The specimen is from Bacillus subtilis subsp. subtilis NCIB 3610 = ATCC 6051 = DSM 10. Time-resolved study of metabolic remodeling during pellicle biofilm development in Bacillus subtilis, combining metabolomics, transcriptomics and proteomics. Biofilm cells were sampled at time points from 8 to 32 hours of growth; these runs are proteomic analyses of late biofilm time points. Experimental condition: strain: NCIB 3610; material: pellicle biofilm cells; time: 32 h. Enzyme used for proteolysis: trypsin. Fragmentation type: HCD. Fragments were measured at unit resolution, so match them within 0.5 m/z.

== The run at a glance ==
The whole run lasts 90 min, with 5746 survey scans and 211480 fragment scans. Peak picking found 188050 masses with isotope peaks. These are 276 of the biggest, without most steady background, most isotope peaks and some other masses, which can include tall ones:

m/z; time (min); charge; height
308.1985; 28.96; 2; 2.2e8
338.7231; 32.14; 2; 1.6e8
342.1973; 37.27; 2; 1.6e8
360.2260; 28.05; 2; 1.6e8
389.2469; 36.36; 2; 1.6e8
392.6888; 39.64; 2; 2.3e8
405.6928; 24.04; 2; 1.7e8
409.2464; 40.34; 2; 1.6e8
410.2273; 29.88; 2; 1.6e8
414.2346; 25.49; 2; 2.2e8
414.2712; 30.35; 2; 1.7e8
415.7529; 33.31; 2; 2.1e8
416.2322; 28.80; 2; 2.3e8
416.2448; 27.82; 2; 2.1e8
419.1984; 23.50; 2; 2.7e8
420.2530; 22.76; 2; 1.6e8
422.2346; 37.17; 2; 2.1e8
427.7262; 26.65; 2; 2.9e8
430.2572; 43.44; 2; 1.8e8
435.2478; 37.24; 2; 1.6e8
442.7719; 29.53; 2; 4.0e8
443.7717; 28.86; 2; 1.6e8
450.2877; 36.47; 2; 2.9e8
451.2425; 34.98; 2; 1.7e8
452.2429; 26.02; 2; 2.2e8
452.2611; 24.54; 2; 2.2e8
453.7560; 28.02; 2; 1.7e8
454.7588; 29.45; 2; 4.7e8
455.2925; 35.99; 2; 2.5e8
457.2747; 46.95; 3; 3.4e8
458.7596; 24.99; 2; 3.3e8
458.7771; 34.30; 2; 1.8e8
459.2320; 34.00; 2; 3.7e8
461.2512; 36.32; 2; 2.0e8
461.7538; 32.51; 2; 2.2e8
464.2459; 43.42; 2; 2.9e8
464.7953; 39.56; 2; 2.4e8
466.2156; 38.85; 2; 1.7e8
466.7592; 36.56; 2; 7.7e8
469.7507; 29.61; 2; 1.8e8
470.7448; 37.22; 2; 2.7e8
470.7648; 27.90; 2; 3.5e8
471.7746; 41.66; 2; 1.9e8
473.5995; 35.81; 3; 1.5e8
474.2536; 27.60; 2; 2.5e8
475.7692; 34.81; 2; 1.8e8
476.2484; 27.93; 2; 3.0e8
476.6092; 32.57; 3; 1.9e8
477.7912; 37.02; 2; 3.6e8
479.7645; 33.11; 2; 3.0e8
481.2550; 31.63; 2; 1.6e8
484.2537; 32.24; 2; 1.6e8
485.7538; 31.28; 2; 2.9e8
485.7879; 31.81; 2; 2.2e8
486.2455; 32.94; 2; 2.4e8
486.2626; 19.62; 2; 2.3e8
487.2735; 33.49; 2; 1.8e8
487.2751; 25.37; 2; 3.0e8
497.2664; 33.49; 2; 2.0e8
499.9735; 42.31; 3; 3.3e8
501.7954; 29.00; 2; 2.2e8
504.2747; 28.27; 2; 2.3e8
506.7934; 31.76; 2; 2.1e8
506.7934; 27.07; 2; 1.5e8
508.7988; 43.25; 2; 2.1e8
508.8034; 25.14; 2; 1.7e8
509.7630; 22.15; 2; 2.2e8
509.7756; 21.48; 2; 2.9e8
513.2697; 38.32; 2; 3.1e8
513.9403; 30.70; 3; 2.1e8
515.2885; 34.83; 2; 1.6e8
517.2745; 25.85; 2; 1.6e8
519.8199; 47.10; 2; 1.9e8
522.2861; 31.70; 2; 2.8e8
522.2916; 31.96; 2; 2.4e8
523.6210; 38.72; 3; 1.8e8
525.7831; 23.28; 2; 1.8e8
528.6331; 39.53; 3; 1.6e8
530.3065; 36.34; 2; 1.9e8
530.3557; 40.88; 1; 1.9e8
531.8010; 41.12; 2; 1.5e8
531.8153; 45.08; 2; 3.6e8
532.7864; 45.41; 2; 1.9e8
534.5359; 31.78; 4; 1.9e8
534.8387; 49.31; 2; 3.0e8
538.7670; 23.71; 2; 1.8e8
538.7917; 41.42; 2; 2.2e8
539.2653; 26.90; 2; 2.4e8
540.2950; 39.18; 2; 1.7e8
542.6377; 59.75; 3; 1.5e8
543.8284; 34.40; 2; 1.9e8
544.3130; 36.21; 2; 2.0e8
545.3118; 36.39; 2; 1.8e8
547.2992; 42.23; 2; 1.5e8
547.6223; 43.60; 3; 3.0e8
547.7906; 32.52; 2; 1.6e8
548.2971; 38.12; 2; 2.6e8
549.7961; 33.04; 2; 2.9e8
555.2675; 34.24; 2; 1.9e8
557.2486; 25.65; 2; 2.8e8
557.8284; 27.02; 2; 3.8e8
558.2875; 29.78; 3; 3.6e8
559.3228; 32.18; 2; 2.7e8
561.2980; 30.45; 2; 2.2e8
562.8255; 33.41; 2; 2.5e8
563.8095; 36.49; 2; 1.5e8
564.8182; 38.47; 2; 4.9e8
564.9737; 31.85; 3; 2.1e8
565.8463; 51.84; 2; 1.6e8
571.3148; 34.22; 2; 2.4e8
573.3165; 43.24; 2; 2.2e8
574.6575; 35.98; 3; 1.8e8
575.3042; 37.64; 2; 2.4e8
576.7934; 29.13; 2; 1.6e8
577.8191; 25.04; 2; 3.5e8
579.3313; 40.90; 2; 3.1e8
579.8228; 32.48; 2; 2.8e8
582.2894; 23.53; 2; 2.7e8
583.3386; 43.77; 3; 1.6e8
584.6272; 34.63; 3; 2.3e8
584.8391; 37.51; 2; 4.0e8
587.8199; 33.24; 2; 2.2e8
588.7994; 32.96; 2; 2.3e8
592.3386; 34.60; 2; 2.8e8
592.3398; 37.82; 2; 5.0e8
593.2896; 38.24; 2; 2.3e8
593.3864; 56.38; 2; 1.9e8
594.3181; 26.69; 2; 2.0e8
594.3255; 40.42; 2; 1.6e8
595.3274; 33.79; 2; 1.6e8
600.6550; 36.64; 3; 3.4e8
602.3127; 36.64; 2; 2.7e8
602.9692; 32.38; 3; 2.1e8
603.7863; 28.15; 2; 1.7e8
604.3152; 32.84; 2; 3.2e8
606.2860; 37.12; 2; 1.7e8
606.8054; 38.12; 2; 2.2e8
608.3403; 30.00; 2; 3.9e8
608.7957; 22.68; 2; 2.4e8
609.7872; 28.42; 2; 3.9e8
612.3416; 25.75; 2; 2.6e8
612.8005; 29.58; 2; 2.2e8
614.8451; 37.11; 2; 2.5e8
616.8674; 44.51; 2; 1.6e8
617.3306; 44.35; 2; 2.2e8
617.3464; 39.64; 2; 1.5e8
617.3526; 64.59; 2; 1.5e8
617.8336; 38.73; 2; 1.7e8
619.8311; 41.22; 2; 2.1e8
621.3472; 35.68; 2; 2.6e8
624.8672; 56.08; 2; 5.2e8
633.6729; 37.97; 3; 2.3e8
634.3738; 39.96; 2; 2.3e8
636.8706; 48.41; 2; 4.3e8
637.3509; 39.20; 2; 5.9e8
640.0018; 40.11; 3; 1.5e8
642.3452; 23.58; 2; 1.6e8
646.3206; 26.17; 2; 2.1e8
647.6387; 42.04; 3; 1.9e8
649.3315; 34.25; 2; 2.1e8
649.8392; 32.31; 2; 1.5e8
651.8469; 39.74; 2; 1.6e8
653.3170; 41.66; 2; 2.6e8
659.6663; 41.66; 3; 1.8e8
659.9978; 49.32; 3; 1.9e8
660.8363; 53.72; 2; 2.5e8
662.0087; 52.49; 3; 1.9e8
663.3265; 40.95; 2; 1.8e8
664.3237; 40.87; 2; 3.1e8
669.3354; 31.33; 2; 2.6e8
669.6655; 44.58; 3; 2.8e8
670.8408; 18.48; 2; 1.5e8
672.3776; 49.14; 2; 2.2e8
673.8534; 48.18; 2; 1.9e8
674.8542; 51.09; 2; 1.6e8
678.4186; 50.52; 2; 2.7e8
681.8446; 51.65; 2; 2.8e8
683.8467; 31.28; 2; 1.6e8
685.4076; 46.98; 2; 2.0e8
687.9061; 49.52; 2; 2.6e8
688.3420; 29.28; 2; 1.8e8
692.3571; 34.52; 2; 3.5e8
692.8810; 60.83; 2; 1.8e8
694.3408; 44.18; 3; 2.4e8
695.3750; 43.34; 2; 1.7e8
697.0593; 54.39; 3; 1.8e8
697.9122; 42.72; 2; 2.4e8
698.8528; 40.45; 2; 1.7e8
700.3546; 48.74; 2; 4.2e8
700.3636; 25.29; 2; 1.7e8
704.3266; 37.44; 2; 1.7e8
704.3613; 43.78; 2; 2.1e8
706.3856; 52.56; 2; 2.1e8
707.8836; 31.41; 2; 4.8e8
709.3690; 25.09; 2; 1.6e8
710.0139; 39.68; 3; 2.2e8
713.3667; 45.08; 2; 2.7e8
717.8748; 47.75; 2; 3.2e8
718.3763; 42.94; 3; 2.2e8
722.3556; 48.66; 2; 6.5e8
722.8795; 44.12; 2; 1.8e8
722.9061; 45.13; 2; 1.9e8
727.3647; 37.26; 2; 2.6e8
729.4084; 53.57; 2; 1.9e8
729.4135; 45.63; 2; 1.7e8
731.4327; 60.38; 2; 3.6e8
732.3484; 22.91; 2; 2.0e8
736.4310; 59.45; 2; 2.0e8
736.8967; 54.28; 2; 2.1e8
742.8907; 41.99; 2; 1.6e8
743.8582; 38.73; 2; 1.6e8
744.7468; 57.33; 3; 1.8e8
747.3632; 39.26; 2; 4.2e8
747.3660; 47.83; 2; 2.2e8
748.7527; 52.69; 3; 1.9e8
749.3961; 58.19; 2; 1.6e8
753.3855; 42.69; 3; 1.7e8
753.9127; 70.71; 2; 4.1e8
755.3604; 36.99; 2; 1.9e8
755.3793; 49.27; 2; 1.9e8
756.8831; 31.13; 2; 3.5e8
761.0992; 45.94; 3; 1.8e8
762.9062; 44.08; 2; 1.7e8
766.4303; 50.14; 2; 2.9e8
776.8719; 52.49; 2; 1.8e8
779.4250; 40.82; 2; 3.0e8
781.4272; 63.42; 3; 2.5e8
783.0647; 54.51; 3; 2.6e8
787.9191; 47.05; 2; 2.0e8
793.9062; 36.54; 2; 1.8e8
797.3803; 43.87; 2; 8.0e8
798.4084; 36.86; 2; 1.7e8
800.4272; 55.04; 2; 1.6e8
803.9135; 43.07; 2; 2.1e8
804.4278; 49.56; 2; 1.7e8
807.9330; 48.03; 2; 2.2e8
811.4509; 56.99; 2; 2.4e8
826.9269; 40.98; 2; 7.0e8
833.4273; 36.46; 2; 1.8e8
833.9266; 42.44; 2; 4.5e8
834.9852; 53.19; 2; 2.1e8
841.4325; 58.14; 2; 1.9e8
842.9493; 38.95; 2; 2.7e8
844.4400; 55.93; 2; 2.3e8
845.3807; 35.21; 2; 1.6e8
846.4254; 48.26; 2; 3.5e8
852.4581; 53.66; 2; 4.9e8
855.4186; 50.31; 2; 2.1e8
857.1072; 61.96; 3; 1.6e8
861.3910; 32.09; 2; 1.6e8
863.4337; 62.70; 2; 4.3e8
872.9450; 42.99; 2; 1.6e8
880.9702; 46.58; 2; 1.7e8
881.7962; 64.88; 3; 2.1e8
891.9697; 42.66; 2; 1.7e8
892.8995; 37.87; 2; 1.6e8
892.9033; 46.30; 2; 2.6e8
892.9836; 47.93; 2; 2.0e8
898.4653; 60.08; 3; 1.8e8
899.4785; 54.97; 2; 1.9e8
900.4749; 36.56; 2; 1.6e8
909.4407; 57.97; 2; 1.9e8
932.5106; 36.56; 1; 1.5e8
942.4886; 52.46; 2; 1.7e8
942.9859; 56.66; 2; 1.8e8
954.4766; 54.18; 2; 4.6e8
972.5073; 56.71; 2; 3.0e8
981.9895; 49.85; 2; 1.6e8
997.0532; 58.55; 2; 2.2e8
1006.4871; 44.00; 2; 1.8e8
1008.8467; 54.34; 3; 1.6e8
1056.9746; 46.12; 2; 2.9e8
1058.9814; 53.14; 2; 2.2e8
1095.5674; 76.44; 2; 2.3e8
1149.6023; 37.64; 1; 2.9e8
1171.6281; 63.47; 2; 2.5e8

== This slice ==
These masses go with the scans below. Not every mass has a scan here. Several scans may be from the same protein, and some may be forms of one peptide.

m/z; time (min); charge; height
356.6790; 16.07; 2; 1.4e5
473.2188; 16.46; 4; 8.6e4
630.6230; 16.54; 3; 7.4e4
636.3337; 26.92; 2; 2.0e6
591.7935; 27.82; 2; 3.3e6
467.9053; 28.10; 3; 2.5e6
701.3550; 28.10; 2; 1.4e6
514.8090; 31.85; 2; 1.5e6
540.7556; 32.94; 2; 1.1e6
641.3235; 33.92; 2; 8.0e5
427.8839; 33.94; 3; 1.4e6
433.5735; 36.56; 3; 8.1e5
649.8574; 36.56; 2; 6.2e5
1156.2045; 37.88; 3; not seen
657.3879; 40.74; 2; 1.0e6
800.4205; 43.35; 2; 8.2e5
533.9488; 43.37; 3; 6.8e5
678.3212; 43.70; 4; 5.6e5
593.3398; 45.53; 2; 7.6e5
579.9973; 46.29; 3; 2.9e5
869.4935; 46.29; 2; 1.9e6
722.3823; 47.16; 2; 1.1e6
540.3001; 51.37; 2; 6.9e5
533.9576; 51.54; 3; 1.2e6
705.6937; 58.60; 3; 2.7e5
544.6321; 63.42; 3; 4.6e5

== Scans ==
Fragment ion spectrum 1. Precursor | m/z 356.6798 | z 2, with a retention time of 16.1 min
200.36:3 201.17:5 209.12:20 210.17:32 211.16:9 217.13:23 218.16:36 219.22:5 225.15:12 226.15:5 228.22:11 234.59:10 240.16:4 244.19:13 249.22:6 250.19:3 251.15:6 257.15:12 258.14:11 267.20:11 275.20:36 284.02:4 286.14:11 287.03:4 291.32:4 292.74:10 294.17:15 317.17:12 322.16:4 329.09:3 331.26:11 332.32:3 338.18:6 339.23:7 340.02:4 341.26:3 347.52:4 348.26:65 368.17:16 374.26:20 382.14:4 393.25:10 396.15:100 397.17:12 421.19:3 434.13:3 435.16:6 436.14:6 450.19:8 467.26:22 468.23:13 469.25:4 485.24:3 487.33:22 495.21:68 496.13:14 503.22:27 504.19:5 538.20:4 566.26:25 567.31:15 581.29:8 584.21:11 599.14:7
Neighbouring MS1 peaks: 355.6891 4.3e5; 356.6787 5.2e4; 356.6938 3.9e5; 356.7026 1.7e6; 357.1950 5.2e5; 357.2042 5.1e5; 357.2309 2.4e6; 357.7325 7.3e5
Ranking: unknown

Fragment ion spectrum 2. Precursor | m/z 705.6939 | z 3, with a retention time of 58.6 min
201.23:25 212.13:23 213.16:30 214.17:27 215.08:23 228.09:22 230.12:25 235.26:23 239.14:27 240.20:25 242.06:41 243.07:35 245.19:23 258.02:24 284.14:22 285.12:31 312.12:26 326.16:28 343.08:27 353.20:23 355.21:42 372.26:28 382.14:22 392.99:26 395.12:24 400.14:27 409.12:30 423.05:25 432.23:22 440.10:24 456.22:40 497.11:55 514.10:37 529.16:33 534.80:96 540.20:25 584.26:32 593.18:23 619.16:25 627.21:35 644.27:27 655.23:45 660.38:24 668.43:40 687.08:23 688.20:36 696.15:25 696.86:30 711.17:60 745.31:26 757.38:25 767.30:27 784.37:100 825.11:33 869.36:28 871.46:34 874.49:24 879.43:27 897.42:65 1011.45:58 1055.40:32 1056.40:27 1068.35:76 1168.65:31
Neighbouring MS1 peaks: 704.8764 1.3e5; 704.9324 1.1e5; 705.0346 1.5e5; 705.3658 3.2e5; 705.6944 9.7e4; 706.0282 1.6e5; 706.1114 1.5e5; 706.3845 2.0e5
Ranking:
#1 IPDIVGHMEIMFNDATIAK (good)
Protein: D-alanyl-D-alanine carboxypeptidase DacB (dacB, P35150)
Peak identities:
* 326.16 = b3
* 432.23 = y4
* 497.11 = b9²⁺
* 619.16 = b11²⁺
* 627.21 = y11²⁺
* 668.43 = y18³⁺
* 879.43 = y8

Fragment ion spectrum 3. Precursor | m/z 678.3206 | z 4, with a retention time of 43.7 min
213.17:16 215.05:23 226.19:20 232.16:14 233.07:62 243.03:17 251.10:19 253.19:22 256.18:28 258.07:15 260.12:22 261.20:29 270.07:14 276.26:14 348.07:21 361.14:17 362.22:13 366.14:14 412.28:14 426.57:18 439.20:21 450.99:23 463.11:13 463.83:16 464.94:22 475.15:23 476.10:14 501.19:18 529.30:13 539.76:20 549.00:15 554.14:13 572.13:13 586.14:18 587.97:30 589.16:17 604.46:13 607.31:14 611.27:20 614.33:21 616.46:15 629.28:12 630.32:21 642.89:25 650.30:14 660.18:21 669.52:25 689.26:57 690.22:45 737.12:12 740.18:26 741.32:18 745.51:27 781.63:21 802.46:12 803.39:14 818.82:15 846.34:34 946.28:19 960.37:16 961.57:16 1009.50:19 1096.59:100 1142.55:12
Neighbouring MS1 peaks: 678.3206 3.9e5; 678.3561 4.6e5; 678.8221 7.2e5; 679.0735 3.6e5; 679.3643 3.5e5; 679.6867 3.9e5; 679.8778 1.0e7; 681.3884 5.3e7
Ranking:
#1 AALLHDIGHYEWYTDGKWDYEK (firm)
Protein: Putative phosphohydrolase YueE (yueE, O32098)
Peak identities:
* 256.18 = b3
* 276.26 = y2
* 439.20 = y3
* 464.94 = b9²⁺
* 554.14 = y4
* 740.18 = y5
* 960.37 = y14²⁺

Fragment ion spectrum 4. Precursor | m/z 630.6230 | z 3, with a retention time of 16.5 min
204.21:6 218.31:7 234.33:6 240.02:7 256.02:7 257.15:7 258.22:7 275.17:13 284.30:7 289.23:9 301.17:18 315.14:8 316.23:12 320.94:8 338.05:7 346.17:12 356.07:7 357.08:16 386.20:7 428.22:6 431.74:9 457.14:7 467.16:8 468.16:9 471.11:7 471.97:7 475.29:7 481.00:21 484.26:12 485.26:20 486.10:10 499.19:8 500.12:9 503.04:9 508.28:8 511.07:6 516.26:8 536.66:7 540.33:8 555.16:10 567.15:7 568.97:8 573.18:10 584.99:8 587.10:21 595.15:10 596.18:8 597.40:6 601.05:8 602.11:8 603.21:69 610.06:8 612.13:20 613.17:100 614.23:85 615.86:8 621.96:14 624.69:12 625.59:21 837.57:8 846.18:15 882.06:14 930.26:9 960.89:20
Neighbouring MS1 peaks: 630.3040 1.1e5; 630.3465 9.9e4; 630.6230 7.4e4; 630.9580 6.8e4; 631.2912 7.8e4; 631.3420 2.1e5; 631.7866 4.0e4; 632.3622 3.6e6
Ranking:
#1 KADELDEEPGGHHHYR (firm)
Protein: Putative phosphohydrolase YueE (yueE, O32098)
Peak identities:
* 315.14 = b3
* 338.05 = y2
* 475.29 = y3
* 481.00 = y8²⁺
* 595.15 = y4-NH3
* 612.13 = y4
* 624.69 = precursor-H2O³⁺
* 846.18 = y14²⁺ or y7-NH3
* 930.26 = b8

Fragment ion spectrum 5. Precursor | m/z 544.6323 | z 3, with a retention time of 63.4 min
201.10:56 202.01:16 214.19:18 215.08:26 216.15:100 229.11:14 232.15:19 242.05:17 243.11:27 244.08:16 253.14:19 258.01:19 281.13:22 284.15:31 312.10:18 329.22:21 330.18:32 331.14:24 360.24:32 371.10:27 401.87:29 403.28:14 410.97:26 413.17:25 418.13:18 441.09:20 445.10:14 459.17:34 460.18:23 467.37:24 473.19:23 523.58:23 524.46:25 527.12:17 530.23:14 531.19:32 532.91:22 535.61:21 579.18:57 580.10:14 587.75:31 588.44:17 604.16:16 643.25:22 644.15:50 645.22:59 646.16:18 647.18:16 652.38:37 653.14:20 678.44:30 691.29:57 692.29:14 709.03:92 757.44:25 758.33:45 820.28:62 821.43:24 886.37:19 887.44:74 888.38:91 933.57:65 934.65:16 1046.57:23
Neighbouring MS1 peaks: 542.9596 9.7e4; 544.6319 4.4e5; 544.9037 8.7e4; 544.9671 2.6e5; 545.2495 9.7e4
Ranking:
#1 TNLEQILESMLGKR (firm)
Protein: DNA polymerase III subunit tau (dnaX, P09122)
Peak identities:
* 216.15 = b2
* 312.10 = y8³⁺ or b3-NH3
* 329.22 = b3
* 360.24 = y3
* 410.97 = y7²⁺
* 467.37 = y8²⁺
* 473.19 = y4 or y12³⁺
* 587.75 = y10²⁺
* 652.38 = y11²⁺
* 691.29 = y6
* 692.29 = y6+i
* 709.03 = y12²⁺
* 933.57 = y8
* 934.65 = y8+i
* 1046.57 = y9

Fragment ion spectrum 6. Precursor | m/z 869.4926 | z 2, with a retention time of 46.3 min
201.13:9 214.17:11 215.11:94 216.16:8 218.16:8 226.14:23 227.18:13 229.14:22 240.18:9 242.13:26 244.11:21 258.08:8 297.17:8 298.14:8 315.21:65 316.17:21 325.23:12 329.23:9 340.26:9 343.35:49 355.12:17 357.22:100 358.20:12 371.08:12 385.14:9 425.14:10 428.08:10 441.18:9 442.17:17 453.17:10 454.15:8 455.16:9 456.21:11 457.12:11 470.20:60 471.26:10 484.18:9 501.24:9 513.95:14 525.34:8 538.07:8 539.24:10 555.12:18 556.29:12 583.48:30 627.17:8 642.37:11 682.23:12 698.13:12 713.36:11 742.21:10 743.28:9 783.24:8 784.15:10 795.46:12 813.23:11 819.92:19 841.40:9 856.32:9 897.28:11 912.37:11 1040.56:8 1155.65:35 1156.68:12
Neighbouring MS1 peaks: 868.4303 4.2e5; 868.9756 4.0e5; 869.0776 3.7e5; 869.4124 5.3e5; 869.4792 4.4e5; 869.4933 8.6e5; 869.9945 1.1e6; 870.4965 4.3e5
Ranking:
#1 LDQLIDQAQASVIKPV (firm)
Protein: Putative phosphohydrolase YueE (yueE, O32098)
Peak identities:
* 201.13 = a2
* 215.11 = y2
* 229.14 = b2
* 325.23 = y3-H2O
* 329.23 = a3
* 340.26 = b3-NH3
* 343.35 = y3
* 357.22 = b3
* 358.20 = b3+i
* 442.17 = a4
* 453.17 = b4-NH3
* 456.21 = y4
* 470.20 = b4
* 471.26 = b4+i
* 583.48 = b5
* 642.37 = y6
* 713.36 = y7
* 813.23 = y15²⁺
* 841.40 = y8
* 912.37 = y9
* 1040.56 = y10
* 1155.65 = y11
* 1156.68 = y11+i

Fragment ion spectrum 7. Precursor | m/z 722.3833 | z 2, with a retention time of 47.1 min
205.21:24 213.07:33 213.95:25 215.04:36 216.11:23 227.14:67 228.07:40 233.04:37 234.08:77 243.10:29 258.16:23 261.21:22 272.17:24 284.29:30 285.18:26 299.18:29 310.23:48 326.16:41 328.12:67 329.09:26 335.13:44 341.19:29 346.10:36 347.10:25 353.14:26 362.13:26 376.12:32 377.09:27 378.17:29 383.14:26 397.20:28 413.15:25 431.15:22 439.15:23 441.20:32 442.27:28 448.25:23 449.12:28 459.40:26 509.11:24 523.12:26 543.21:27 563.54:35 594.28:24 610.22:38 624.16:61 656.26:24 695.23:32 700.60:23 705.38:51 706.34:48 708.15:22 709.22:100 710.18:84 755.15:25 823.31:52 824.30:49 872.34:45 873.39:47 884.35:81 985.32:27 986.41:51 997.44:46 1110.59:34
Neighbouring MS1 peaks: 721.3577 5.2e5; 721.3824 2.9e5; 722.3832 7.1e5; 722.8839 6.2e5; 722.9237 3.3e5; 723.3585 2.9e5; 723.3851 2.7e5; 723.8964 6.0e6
Ranking:
#1 LLTMLYPYSTGGK (firm)
Protein: D-alanyl-D-alanine carboxypeptidase DacB (dacB, P35150)
Peak identities:
* 227.14 = b2
* 243.10 = y3-H2O
* 261.21 = y3
* 310.23 = b3-H2O
* 328.12 = b3
* 362.13 = y4
* 431.15 = a4 or y5-H2O
* 441.20 = b4-H2O
* 449.12 = y5
* 459.40 = b4
* 594.28 = y6-H2O
* 709.22 = y7
* 872.34 = y8
* 985.32 = y9

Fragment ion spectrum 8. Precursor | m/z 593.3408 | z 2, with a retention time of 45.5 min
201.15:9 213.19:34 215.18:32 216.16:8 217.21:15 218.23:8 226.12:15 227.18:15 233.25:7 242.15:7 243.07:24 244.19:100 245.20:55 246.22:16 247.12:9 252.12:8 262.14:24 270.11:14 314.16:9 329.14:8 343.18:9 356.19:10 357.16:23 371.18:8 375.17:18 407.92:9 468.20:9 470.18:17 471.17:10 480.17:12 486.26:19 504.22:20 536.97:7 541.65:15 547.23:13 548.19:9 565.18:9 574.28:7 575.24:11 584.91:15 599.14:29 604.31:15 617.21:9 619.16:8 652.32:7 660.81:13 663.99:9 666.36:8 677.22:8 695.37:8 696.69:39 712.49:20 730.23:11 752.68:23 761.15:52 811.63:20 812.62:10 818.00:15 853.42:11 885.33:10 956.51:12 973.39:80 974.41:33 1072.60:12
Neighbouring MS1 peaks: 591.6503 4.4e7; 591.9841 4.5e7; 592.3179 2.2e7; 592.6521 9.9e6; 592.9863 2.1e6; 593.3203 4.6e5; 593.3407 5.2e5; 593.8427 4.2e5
Ranking:
#1 LVGADLIEIKD (firm)
Protein: DNA polymerase III subunit tau (dnaX, P09122)
Peak identities:
* 213.19 = b2
* 242.15 = a3
* 252.12 = b3-H2O
* 262.14 = y2
* 270.11 = b3
* 375.17 = y3
* 486.26 = y4-H2O
* 504.22 = y4
* 536.97 = y10²⁺
* 617.21 = y5
* 956.51 = y9-NH3
* 973.39 = y9
* 974.41 = y9+i
* 1072.60 = y10

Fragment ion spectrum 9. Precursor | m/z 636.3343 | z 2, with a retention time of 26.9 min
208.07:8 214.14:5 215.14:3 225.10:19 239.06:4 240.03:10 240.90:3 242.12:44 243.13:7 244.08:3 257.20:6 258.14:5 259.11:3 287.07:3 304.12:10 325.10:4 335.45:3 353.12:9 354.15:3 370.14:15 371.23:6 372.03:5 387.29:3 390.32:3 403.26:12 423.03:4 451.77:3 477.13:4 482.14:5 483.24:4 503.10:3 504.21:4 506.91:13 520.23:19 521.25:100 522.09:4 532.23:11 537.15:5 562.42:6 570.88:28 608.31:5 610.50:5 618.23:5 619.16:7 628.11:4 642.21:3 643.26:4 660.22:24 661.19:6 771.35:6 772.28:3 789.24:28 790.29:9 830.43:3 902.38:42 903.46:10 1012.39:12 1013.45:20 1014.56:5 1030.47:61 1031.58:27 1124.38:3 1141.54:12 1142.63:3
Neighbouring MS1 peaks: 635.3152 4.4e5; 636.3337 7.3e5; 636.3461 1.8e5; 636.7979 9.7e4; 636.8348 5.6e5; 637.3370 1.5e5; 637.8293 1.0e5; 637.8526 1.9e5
Ranking:
#1 IQQLEQEVER (firm)
Protein: DNA polymerase III subunit tau (dnaX, P09122)
Peak identities:
* 214.14 = a2
* 225.10 = b2-NH3
* 242.12 = b2
* 287.07 = y2-NH3
* 304.12 = y2
* 353.12 = b3-NH3
* 354.15 = b3-NH3+i
* 370.14 = b3
* 403.26 = y3
* 451.77 = y7²⁺
* 483.24 = b4
* 506.91 = y8-H2O²⁺
* 532.23 = y4
* 570.88 = y9-H2O²⁺
* 642.21 = y5-H2O
* 643.26 = y5-NH3
* 660.22 = y5
* 661.19 = y5+i
* 771.35 = y6-H2O
* 789.24 = y6
* 790.29 = y6+i
* 902.38 = y7
* 903.46 = y7+i
* 1012.39 = y8-H2O
* 1013.45 = y8-NH3
* 1014.56 = y8-NH3+i
* 1030.47 = y8
* 1031.58 = y8+i
* 1141.54 = y9-NH3
* 1142.63 = y9-NH3+i

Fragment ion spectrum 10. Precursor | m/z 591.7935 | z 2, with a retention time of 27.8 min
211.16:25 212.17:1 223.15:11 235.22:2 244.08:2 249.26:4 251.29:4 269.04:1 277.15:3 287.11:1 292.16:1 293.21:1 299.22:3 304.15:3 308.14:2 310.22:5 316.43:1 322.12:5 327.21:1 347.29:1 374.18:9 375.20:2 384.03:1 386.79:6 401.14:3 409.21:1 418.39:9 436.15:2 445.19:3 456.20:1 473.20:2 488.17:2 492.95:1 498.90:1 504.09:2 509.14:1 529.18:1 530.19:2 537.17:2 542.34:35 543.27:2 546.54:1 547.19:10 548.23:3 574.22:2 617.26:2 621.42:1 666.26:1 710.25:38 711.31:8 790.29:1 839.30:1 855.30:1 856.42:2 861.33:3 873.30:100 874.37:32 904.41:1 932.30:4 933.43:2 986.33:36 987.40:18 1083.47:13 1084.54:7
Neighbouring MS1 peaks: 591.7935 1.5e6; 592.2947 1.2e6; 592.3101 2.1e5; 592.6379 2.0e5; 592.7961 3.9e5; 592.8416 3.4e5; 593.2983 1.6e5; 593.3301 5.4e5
Ranking:
#1 VPIYYENER (firm)
Protein: D-alanyl-D-alanine carboxypeptidase DacB (dacB, P35150)
Peak identities:
* 304.15 = y2
* 310.22 = b3
* 401.14 = y3-NH3
* 445.19 = a4
* 473.20 = b4
* 542.34 = y8²⁺
* 547.19 = y4
* 548.23 = y4+i
* 710.25 = y5
* 711.31 = y5+i
* 856.42 = y6-NH3
* 861.33 = b7-H2O
* 873.30 = y6
* 874.37 = y6+i
* 986.33 = y7
* 987.40 = y7+i
* 1083.47 = y8
* 1084.54 = y8+i

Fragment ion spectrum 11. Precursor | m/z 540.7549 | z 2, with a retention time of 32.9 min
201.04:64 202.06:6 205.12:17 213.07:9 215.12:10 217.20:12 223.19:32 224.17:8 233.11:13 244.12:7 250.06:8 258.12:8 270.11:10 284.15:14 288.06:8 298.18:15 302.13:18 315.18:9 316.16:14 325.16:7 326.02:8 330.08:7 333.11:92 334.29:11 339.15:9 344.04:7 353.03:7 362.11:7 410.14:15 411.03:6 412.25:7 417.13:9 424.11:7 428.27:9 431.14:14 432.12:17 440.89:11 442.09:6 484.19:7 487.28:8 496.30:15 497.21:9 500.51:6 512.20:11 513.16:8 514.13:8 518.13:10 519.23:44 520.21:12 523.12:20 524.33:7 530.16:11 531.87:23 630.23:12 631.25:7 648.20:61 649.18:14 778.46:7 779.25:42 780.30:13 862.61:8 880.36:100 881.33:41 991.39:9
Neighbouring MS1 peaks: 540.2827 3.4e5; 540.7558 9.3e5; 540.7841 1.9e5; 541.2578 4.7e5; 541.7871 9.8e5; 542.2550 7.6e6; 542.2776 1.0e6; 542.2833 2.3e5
Ranking:
#1 AETMESVWK (firm)
Protein: D-alanyl-D-alanine carboxypeptidase DacB (dacB, P35150)
Peak identities:
* 201.04 = b2
* 284.15 = b3-H2O
* 302.13 = b3
* 315.18 = y2-H2O
* 333.11 = y2
* 432.12 = y3
* 440.89 = y7²⁺
* 519.23 = y4
* 520.21 = y4+i
* 531.87 = precursor-H2O²⁺
* 630.23 = y5-H2O
* 648.20 = y5
* 779.25 = y6
* 780.30 = y6+i
* 880.36 = y7
* 881.33 = y7+i
* 991.39 = y8-H2O

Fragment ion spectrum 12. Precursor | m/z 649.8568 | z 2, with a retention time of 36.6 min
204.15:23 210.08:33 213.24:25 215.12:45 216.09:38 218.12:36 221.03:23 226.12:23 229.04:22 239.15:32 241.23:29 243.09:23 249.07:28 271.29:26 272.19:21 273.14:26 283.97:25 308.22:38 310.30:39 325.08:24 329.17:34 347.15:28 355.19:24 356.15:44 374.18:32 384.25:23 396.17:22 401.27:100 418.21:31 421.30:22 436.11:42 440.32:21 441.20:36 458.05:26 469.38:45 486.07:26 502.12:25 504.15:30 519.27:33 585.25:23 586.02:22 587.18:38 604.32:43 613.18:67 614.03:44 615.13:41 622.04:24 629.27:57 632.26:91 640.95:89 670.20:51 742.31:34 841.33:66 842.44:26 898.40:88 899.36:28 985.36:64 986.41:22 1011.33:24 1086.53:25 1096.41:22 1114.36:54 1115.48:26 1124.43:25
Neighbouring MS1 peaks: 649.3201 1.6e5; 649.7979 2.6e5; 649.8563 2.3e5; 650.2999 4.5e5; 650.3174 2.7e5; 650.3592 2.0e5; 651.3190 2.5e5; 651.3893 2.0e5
Ranking:
#1 EATRPDLDLLR (firm)
Protein: DNA polymerase III subunit tau (dnaX, P09122)
Peak identities:
* 283.97 = b3-H2O
* 384.25 = y3-NH3
* 401.27 = y3
* 421.30 = y7²⁺
* 440.32 = b4-H2O
* 458.05 = b4
* 585.25 = y10²⁺
* 629.27 = y5
* 640.95 = precursor-H2O²⁺
* 670.20 = b6
* 841.33 = y7
* 842.44 = y7+i
* 898.40 = b8
* 899.36 = b8+i
* 1011.33 = b9
* 1124.43 = b10

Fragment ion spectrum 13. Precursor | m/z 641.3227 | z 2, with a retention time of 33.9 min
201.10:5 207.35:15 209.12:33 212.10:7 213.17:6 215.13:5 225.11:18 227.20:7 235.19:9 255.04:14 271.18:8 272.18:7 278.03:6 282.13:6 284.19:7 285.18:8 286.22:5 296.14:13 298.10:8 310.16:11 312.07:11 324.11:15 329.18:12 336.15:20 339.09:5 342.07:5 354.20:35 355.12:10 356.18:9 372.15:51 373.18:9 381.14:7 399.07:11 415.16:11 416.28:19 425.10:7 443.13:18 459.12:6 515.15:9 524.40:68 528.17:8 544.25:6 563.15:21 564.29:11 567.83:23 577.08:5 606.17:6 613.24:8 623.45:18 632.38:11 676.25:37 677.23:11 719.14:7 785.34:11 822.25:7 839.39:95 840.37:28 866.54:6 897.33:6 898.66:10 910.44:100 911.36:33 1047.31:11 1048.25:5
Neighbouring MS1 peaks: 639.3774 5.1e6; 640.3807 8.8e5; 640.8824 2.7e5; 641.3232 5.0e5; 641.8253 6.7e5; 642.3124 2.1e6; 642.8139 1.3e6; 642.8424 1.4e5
Ranking:
#1 FSHAYLFSGPR (firm)
Protein: DNA polymerase III subunit tau (dnaX, P09122)
Peak identities:
* 235.19 = b2
* 255.04 = y2-NH3
* 282.13 = y5²⁺
* 312.07 = y3-NH3
* 329.18 = y3
* 354.20 = b3-H2O
* 355.12 = b3-H2O+i
* 372.15 = b3
* 373.18 = b3+i
* 399.07 = y4-NH3
* 415.16 = a4
* 416.28 = y4
* 425.10 = b4-H2O
* 443.13 = b4
* 524.40 = y9²⁺
* 563.15 = y5
* 567.83 = y10²⁺
* 606.17 = b5
* 632.38 = precursor-H2O²⁺
* 676.25 = y6
* 677.23 = y6+i
* 839.39 = y7
* 840.37 = y7+i
* 910.44 = y8
* 911.36 = y8+i

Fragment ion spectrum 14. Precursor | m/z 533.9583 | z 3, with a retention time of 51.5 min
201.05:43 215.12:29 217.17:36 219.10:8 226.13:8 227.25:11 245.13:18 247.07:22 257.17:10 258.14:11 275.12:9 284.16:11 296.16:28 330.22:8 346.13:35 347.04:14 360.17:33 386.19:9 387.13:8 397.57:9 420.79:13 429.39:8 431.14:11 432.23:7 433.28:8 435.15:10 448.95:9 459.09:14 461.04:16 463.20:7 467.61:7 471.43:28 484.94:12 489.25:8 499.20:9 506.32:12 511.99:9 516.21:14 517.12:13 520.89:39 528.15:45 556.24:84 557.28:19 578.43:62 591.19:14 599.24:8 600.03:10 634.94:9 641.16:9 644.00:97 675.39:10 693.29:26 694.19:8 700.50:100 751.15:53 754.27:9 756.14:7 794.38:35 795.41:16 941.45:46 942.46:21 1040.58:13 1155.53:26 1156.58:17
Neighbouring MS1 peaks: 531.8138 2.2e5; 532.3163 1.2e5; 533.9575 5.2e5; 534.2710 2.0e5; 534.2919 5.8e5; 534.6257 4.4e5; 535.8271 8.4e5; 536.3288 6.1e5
Ranking:
#1 VTLMDVFTHPIAQK (firm)
Protein: Putative phosphohydrolase YueE (yueE, O32098)
Peak identities:
* 201.05 = b2
* 257.17 = y2-H2O
* 275.12 = y2
* 296.16 = b3-H2O
* 330.22 = b6²⁺
* 346.13 = y3
* 397.57 = y7²⁺
* 429.39 = y11³⁺
* 459.09 = y4
* 471.43 = y8²⁺
* 520.89 = y9²⁺
* 528.15 = precursor-H2O³⁺
* 556.24 = y5
* 557.28 = y5+i
* 578.43 = y10²⁺
* 634.94 = y11-H2O²⁺
* 641.16 = b6-H2O
* 644.00 = y11²⁺
* 675.39 = y6-H2O
* 693.29 = y6
* 694.19 = y6+i
* 700.50 = y12²⁺
* 751.15 = y13²⁺
* 794.38 = y7
* 795.41 = y7+i
* 941.45 = y8
* 942.46 = y8+i
* 1040.58 = y9
* 1155.53 = y10
* 1156.58 = y10+i

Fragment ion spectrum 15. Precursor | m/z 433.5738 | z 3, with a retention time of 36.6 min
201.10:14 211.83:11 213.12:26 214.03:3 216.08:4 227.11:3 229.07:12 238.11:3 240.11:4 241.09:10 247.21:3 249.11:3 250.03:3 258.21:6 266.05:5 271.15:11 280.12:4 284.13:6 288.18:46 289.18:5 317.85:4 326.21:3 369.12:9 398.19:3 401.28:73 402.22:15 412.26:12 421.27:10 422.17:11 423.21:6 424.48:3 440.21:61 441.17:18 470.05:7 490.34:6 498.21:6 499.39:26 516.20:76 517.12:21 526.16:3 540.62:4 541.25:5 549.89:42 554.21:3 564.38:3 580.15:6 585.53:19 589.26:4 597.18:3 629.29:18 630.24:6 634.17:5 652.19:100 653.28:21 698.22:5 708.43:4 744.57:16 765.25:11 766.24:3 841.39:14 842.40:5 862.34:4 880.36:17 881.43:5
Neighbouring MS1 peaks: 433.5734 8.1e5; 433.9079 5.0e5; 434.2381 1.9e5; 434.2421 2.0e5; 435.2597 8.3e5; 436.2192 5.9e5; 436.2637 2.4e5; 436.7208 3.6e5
Same neutral mass as scan 12, at another charge and at about the same time. Recurring here: that scan's y3, y5, y7, y7²⁺ and y10²⁺.
Ranking:
#1 EATRPDLDLLR (firm)
Protein: DNA polymerase III subunit tau (dnaX, P09122)
Peak identities:
* 201.10 = b2
* 271.15 = y2-NH3
* 284.13 = b3-H2O
* 288.18 = y2
* 401.28 = y3
* 402.22 = y3+i
* 412.26 = y7-H2O²⁺
* 421.27 = y7²⁺
* 440.21 = b4-H2O
* 441.17 = b4-H2O+i
* 499.39 = y8²⁺
* 516.20 = y4
* 517.12 = y4+i
* 549.89 = y9²⁺
* 585.53 = y10²⁺
* 629.29 = y5
* 630.24 = y5+i
* 744.57 = y6
* 841.39 = y7
* 842.40 = y7+i
* 880.36 = b8-H2O

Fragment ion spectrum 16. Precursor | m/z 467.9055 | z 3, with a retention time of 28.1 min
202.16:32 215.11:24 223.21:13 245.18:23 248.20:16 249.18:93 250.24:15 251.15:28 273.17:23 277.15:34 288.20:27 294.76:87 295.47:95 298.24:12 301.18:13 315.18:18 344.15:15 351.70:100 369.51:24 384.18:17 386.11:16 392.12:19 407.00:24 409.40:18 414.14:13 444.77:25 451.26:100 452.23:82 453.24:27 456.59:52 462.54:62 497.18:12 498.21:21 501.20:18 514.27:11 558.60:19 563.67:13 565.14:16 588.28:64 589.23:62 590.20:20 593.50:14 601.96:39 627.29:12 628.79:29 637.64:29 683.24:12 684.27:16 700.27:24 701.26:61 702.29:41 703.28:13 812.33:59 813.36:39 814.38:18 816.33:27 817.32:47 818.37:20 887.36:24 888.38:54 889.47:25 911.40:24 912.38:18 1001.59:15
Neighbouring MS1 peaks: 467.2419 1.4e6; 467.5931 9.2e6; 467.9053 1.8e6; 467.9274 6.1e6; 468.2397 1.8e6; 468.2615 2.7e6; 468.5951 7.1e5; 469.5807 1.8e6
Ranking:
#1 FEDVVGQEHITK (firm)
Protein: DNA polymerase III subunit tau (dnaX, P09122)
Peak identities:
* 248.20 = y2
* 249.18 = a2
* 277.15 = b2
* 392.12 = b3
* 407.00 = y7²⁺
* 456.59 = y8²⁺
* 498.21 = y4
* 563.67 = y10²⁺
* 627.29 = y5
* 628.79 = b11²⁺
* 812.33 = y7
* 813.36 = y7+i
* 911.40 = y8

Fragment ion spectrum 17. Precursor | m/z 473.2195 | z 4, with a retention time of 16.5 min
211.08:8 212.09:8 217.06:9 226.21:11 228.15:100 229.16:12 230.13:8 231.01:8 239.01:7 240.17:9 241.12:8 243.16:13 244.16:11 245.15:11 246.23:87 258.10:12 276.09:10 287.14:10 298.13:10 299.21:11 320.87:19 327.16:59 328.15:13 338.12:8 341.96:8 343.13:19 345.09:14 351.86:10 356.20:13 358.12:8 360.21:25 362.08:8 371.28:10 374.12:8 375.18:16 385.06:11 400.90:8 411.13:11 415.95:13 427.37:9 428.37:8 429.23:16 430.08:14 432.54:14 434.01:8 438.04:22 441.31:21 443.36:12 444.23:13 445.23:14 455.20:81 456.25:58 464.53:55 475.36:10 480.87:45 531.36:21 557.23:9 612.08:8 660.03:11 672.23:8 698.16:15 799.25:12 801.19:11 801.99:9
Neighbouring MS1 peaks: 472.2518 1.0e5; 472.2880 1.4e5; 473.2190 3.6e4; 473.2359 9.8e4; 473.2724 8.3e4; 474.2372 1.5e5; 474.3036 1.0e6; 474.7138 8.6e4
The same neutral mass as scan 4, in a different charge state and at about the same time. Recurring here: that scan's y2, y3, y4 and y8²⁺.
Ranking:
#1 KADELDEEPGGHHHYR (firm)
Protein: Putative phosphohydrolase YueE (yueE, O32098)
Peak identities:
* 287.14 = a3
* 338.12 = y2
* 444.23 = b4
* 475.36 = y3
* 480.87 = y8²⁺
* 557.23 = b5
* 612.08 = y4
* 672.23 = b6

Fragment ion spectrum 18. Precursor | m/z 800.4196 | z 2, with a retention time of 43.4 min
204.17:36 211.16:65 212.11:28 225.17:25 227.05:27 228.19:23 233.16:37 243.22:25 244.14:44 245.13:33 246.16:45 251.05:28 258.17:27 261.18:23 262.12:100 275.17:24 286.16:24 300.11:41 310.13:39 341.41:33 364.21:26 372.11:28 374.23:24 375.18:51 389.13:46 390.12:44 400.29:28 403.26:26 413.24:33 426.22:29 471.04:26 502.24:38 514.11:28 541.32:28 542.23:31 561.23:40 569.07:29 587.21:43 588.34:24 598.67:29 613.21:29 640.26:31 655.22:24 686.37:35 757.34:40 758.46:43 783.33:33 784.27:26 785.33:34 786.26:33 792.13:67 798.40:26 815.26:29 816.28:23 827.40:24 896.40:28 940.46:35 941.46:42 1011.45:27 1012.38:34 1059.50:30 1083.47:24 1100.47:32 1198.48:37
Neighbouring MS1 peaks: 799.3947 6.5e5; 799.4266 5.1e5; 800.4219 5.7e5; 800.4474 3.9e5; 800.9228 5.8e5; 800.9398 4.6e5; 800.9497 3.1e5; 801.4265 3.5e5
Ranking:
#1 RMDLIGVPEAQWGK (firm)
Protein: DNA polymerase III subunit tau (dnaX, P09122)
Peak identities:
* 204.17 = y2
* 372.11 = y3-H2O
* 375.18 = a3
* 403.26 = b3
* 686.37 = b6
* 785.33 = b7
* 798.40 = y7-NH3
* 815.26 = y7
* 896.40 = y8-H2O
* 1011.45 = b9

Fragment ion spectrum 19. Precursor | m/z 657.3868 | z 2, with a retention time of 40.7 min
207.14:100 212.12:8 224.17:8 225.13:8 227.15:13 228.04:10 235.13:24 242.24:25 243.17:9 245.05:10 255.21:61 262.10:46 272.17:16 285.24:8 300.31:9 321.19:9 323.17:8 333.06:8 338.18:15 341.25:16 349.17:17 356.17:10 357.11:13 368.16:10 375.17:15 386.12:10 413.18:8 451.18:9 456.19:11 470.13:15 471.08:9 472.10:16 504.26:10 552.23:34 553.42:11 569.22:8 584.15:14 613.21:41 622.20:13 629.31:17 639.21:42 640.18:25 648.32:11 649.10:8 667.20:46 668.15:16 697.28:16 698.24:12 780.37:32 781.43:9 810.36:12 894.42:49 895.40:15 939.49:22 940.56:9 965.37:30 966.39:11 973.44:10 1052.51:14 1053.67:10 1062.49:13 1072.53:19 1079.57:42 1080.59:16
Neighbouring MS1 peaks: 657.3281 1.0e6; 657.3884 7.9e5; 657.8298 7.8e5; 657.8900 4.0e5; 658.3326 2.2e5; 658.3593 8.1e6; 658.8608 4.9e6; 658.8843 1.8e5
Compared with scan 8, this peptide measures about 128.09 Da heavier. Shared peaks include that scan's y2, y3, y4, y9 and y10. Moved by the same mass: that scan's b2 to 341.25 (b3 here).
Ranking:
#1 KLVGADLIEIKD (firm)
Protein: DNA polymerase III subunit tau (dnaX, P09122)
Peak identities:
* 224.17 = b2-H2O
* 242.24 = b2
* 245.05 = y2-NH3
* 262.10 = y2
* 323.17 = b3-H2O
* 341.25 = b3
* 375.17 = y3
* 451.18 = b5-H2O
* 504.26 = y4
* 648.32 = precursor-H2O²⁺
* 939.49 = b9
* 940.56 = b9+i
* 973.44 = y9
* 1052.51 = b10
* 1053.67 = b10+i
* 1072.53 = y10

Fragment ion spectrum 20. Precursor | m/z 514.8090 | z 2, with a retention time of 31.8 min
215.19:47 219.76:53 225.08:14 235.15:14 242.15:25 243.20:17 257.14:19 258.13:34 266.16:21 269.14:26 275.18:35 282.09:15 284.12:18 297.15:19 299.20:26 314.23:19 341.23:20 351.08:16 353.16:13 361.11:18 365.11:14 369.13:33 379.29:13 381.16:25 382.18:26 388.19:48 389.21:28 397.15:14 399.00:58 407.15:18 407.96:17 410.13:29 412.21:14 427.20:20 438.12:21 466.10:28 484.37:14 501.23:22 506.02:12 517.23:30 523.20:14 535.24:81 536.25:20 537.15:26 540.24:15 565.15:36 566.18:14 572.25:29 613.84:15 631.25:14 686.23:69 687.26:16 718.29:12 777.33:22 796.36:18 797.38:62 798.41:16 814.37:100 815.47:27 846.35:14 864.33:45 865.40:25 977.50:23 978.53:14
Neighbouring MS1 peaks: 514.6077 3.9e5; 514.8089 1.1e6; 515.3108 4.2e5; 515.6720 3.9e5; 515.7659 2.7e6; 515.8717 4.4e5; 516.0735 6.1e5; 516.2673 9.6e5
Ranking:
#1 TLQNALLQK (firm)
Protein: DNA polymerase III subunit tau (dnaX, P09122)
Peak identities:
* 215.19 = b2
* 257.14 = y2-H2O
* 275.18 = y2
* 388.19 = y3
* 501.23 = y4
* 506.02 = precursor-H2O²⁺
* 572.25 = y5
* 686.23 = y6
* 687.26 = y6+i
* 814.37 = y7
* 815.47 = y7+i
* 864.33 = b8-H2O

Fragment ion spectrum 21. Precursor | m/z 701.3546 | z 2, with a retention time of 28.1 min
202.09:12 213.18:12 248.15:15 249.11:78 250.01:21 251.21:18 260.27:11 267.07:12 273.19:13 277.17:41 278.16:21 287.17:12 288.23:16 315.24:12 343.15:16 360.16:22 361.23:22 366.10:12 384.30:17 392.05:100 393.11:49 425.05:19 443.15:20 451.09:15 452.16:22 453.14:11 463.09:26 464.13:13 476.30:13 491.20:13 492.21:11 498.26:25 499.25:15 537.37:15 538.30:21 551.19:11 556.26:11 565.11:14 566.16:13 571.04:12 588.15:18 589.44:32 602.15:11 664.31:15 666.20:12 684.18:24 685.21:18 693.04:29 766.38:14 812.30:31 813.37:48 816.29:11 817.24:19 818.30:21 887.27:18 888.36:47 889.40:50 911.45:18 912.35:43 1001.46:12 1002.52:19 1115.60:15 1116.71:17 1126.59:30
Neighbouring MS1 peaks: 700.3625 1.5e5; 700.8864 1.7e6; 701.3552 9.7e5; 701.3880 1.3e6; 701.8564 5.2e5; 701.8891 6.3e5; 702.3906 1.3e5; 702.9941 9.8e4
The same neutral mass as scan 16, in a different charge state and at about the same time. The peaks in common include that scan's b2, b3, y2, y4, y7 and y8.
Ranking:
#1 FEDVVGQEHITK (firm)
Protein: DNA polymerase III subunit tau (dnaX, P09122)
Peak identities:
* 248.15 = y2
* 249.11 = a2
* 277.17 = b2
* 343.15 = y3-H2O
* 361.23 = y3
* 392.05 = b3
* 463.09 = a4
* 491.20 = b4
* 498.26 = y4
* 812.30 = y7
* 887.27 = b8-NH3
* 911.45 = y8

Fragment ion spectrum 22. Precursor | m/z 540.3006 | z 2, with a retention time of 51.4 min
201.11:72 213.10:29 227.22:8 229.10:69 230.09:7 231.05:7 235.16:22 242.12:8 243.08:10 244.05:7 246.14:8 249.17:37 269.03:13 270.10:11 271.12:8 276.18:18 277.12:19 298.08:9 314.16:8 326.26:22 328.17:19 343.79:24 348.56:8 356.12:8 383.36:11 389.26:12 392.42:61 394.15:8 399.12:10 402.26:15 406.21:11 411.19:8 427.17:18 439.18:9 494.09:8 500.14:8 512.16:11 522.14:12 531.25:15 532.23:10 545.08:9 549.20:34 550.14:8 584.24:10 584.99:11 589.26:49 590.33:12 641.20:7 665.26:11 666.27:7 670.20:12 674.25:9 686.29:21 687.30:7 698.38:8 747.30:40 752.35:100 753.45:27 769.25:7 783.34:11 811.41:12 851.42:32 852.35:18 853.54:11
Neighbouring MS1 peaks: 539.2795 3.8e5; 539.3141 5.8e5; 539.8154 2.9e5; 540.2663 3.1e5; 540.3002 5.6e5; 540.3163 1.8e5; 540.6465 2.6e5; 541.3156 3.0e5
Ranking:
#1 DLVYGLMLR (firm)
Protein: D-alanyl-D-alanine carboxypeptidase DacB (dacB, P35150)
Peak identities:
* 201.11 = a2
* 229.10 = b2
* 328.17 = b3
* 531.25 = precursor-H2O²⁺
* 532.23 = y4
* 589.26 = y5
* 590.33 = y5+i
* 752.35 = y6
* 753.45 = y6+i
* 851.42 = y7
* 852.35 = y7+i

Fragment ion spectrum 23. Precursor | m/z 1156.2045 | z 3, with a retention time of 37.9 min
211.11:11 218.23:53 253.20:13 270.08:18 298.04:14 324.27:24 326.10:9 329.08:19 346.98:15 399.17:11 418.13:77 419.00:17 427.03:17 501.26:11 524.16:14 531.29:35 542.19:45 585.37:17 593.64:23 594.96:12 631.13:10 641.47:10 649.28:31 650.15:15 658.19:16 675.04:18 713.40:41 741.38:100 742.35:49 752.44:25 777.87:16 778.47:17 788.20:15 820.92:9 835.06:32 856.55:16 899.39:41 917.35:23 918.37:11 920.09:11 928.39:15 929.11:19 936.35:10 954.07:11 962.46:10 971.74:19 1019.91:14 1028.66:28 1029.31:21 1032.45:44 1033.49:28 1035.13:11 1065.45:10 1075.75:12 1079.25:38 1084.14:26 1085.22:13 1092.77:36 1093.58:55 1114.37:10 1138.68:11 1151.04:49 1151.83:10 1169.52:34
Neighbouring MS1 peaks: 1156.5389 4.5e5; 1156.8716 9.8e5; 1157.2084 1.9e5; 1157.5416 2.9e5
Ranking:
#1 IREEFLEDHQQENEGSNEPAEEDPLIAEAK (firm)
Protein: DNA polymerase III subunit tau (dnaX, P09122)
Peak identities:
* 218.23 = y2
* 270.08 = b2
* 399.17 = b3
* 418.13 = y4
* 419.00 = y4+i
* 531.29 = y5
* 585.37 = b9²⁺
* 649.28 = b10²⁺
* 713.40 = b11²⁺
* 741.38 = y7
* 742.35 = y7+i
* 777.87 = b12²⁺
* 835.06 = b13²⁺ or y16²⁺
* 856.55 = y8
* 899.39 = b14²⁺ or b7-H2O
* 917.35 = b7
* 918.37 = b7+i
* 928.39 = b15²⁺
* 962.46 = b16-H2O²⁺
* 1028.66 = b17²⁺
* 1032.45 = b8
* 1033.49 = b8+i
* 1084.14 = b18-H2O²⁺ or b28³⁺
* 1092.77 = b18²⁺
* 1114.37 = y10
* 1169.52 = b9

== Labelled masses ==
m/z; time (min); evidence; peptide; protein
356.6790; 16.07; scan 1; unknown; -
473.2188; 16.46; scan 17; KADELDEEPGGHHHYR; yueE
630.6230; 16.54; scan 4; KADELDEEPGGHHHYR; yueE
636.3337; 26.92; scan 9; IQQLEQEVER; dnaX
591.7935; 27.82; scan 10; VPIYYENER; dacB
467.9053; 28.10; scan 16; FEDVVGQEHITK; dnaX
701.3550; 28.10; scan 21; FEDVVGQEHITK; dnaX
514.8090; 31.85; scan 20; TLQNALLQK; dnaX
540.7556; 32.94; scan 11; AETMESVWK; dacB
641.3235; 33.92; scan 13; FSHAYLFSGPR; dnaX
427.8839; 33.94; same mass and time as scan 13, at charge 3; FSHAYLFSGPR; dnaX
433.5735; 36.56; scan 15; EATRPDLDLLR; dnaX
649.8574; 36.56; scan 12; EATRPDLDLLR; dnaX
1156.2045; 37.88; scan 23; IREEFLEDHQQENEGSNEPAEEDPLIAEAK; dnaX
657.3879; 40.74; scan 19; KLVGADLIEIKD; dnaX
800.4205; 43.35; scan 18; RMDLIGVPEAQWGK; dnaX
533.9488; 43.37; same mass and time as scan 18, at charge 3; RMDLIGVPEAQWGK; dnaX
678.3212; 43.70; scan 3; AALLHDIGHYEWYTDGKWDYEK; yueE
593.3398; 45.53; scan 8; LVGADLIEIKD; dnaX
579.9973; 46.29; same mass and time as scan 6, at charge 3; LDQLIDQAQASVIKPV; yueE
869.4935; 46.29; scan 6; LDQLIDQAQASVIKPV; yueE
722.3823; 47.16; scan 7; LLTMLYPYSTGGK; dacB
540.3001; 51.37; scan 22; DLVYGLMLR; dacB
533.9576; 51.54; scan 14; VTLMDVFTHPIAQK; yueE
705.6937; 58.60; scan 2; IPDIVGHMEIMFNDATIAK; dacB
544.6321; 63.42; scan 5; TNLEQILESMLGKR; dnaX

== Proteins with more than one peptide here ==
- Scans 2, 7, 10, 11 and 22: 5 peptides of D-alanyl-D-alanine carboxypeptidase DacB (dacB, P35150). These scans cover residues 106-114, 195-203, 208-220 and 328-355 of its 382 residues.
- Scans 3, 4, 6, 14 and 17: 4 peptides of Putative phosphohydrolase YueE (yueE, O32098). These scans cover residues 4-17, 51-72, 132-147 and 161-176 of its 176 residues.
- Scans 5, 8, 9, 12, 13, 15, 16, 18, 19, 20, 21 and 23: 10 peptides of DNA polymerase III subunit tau (dnaX, P09122). These scans cover residues 15-35, 37-47, 378-387, 428-438 and 495-563 of its 563 residues.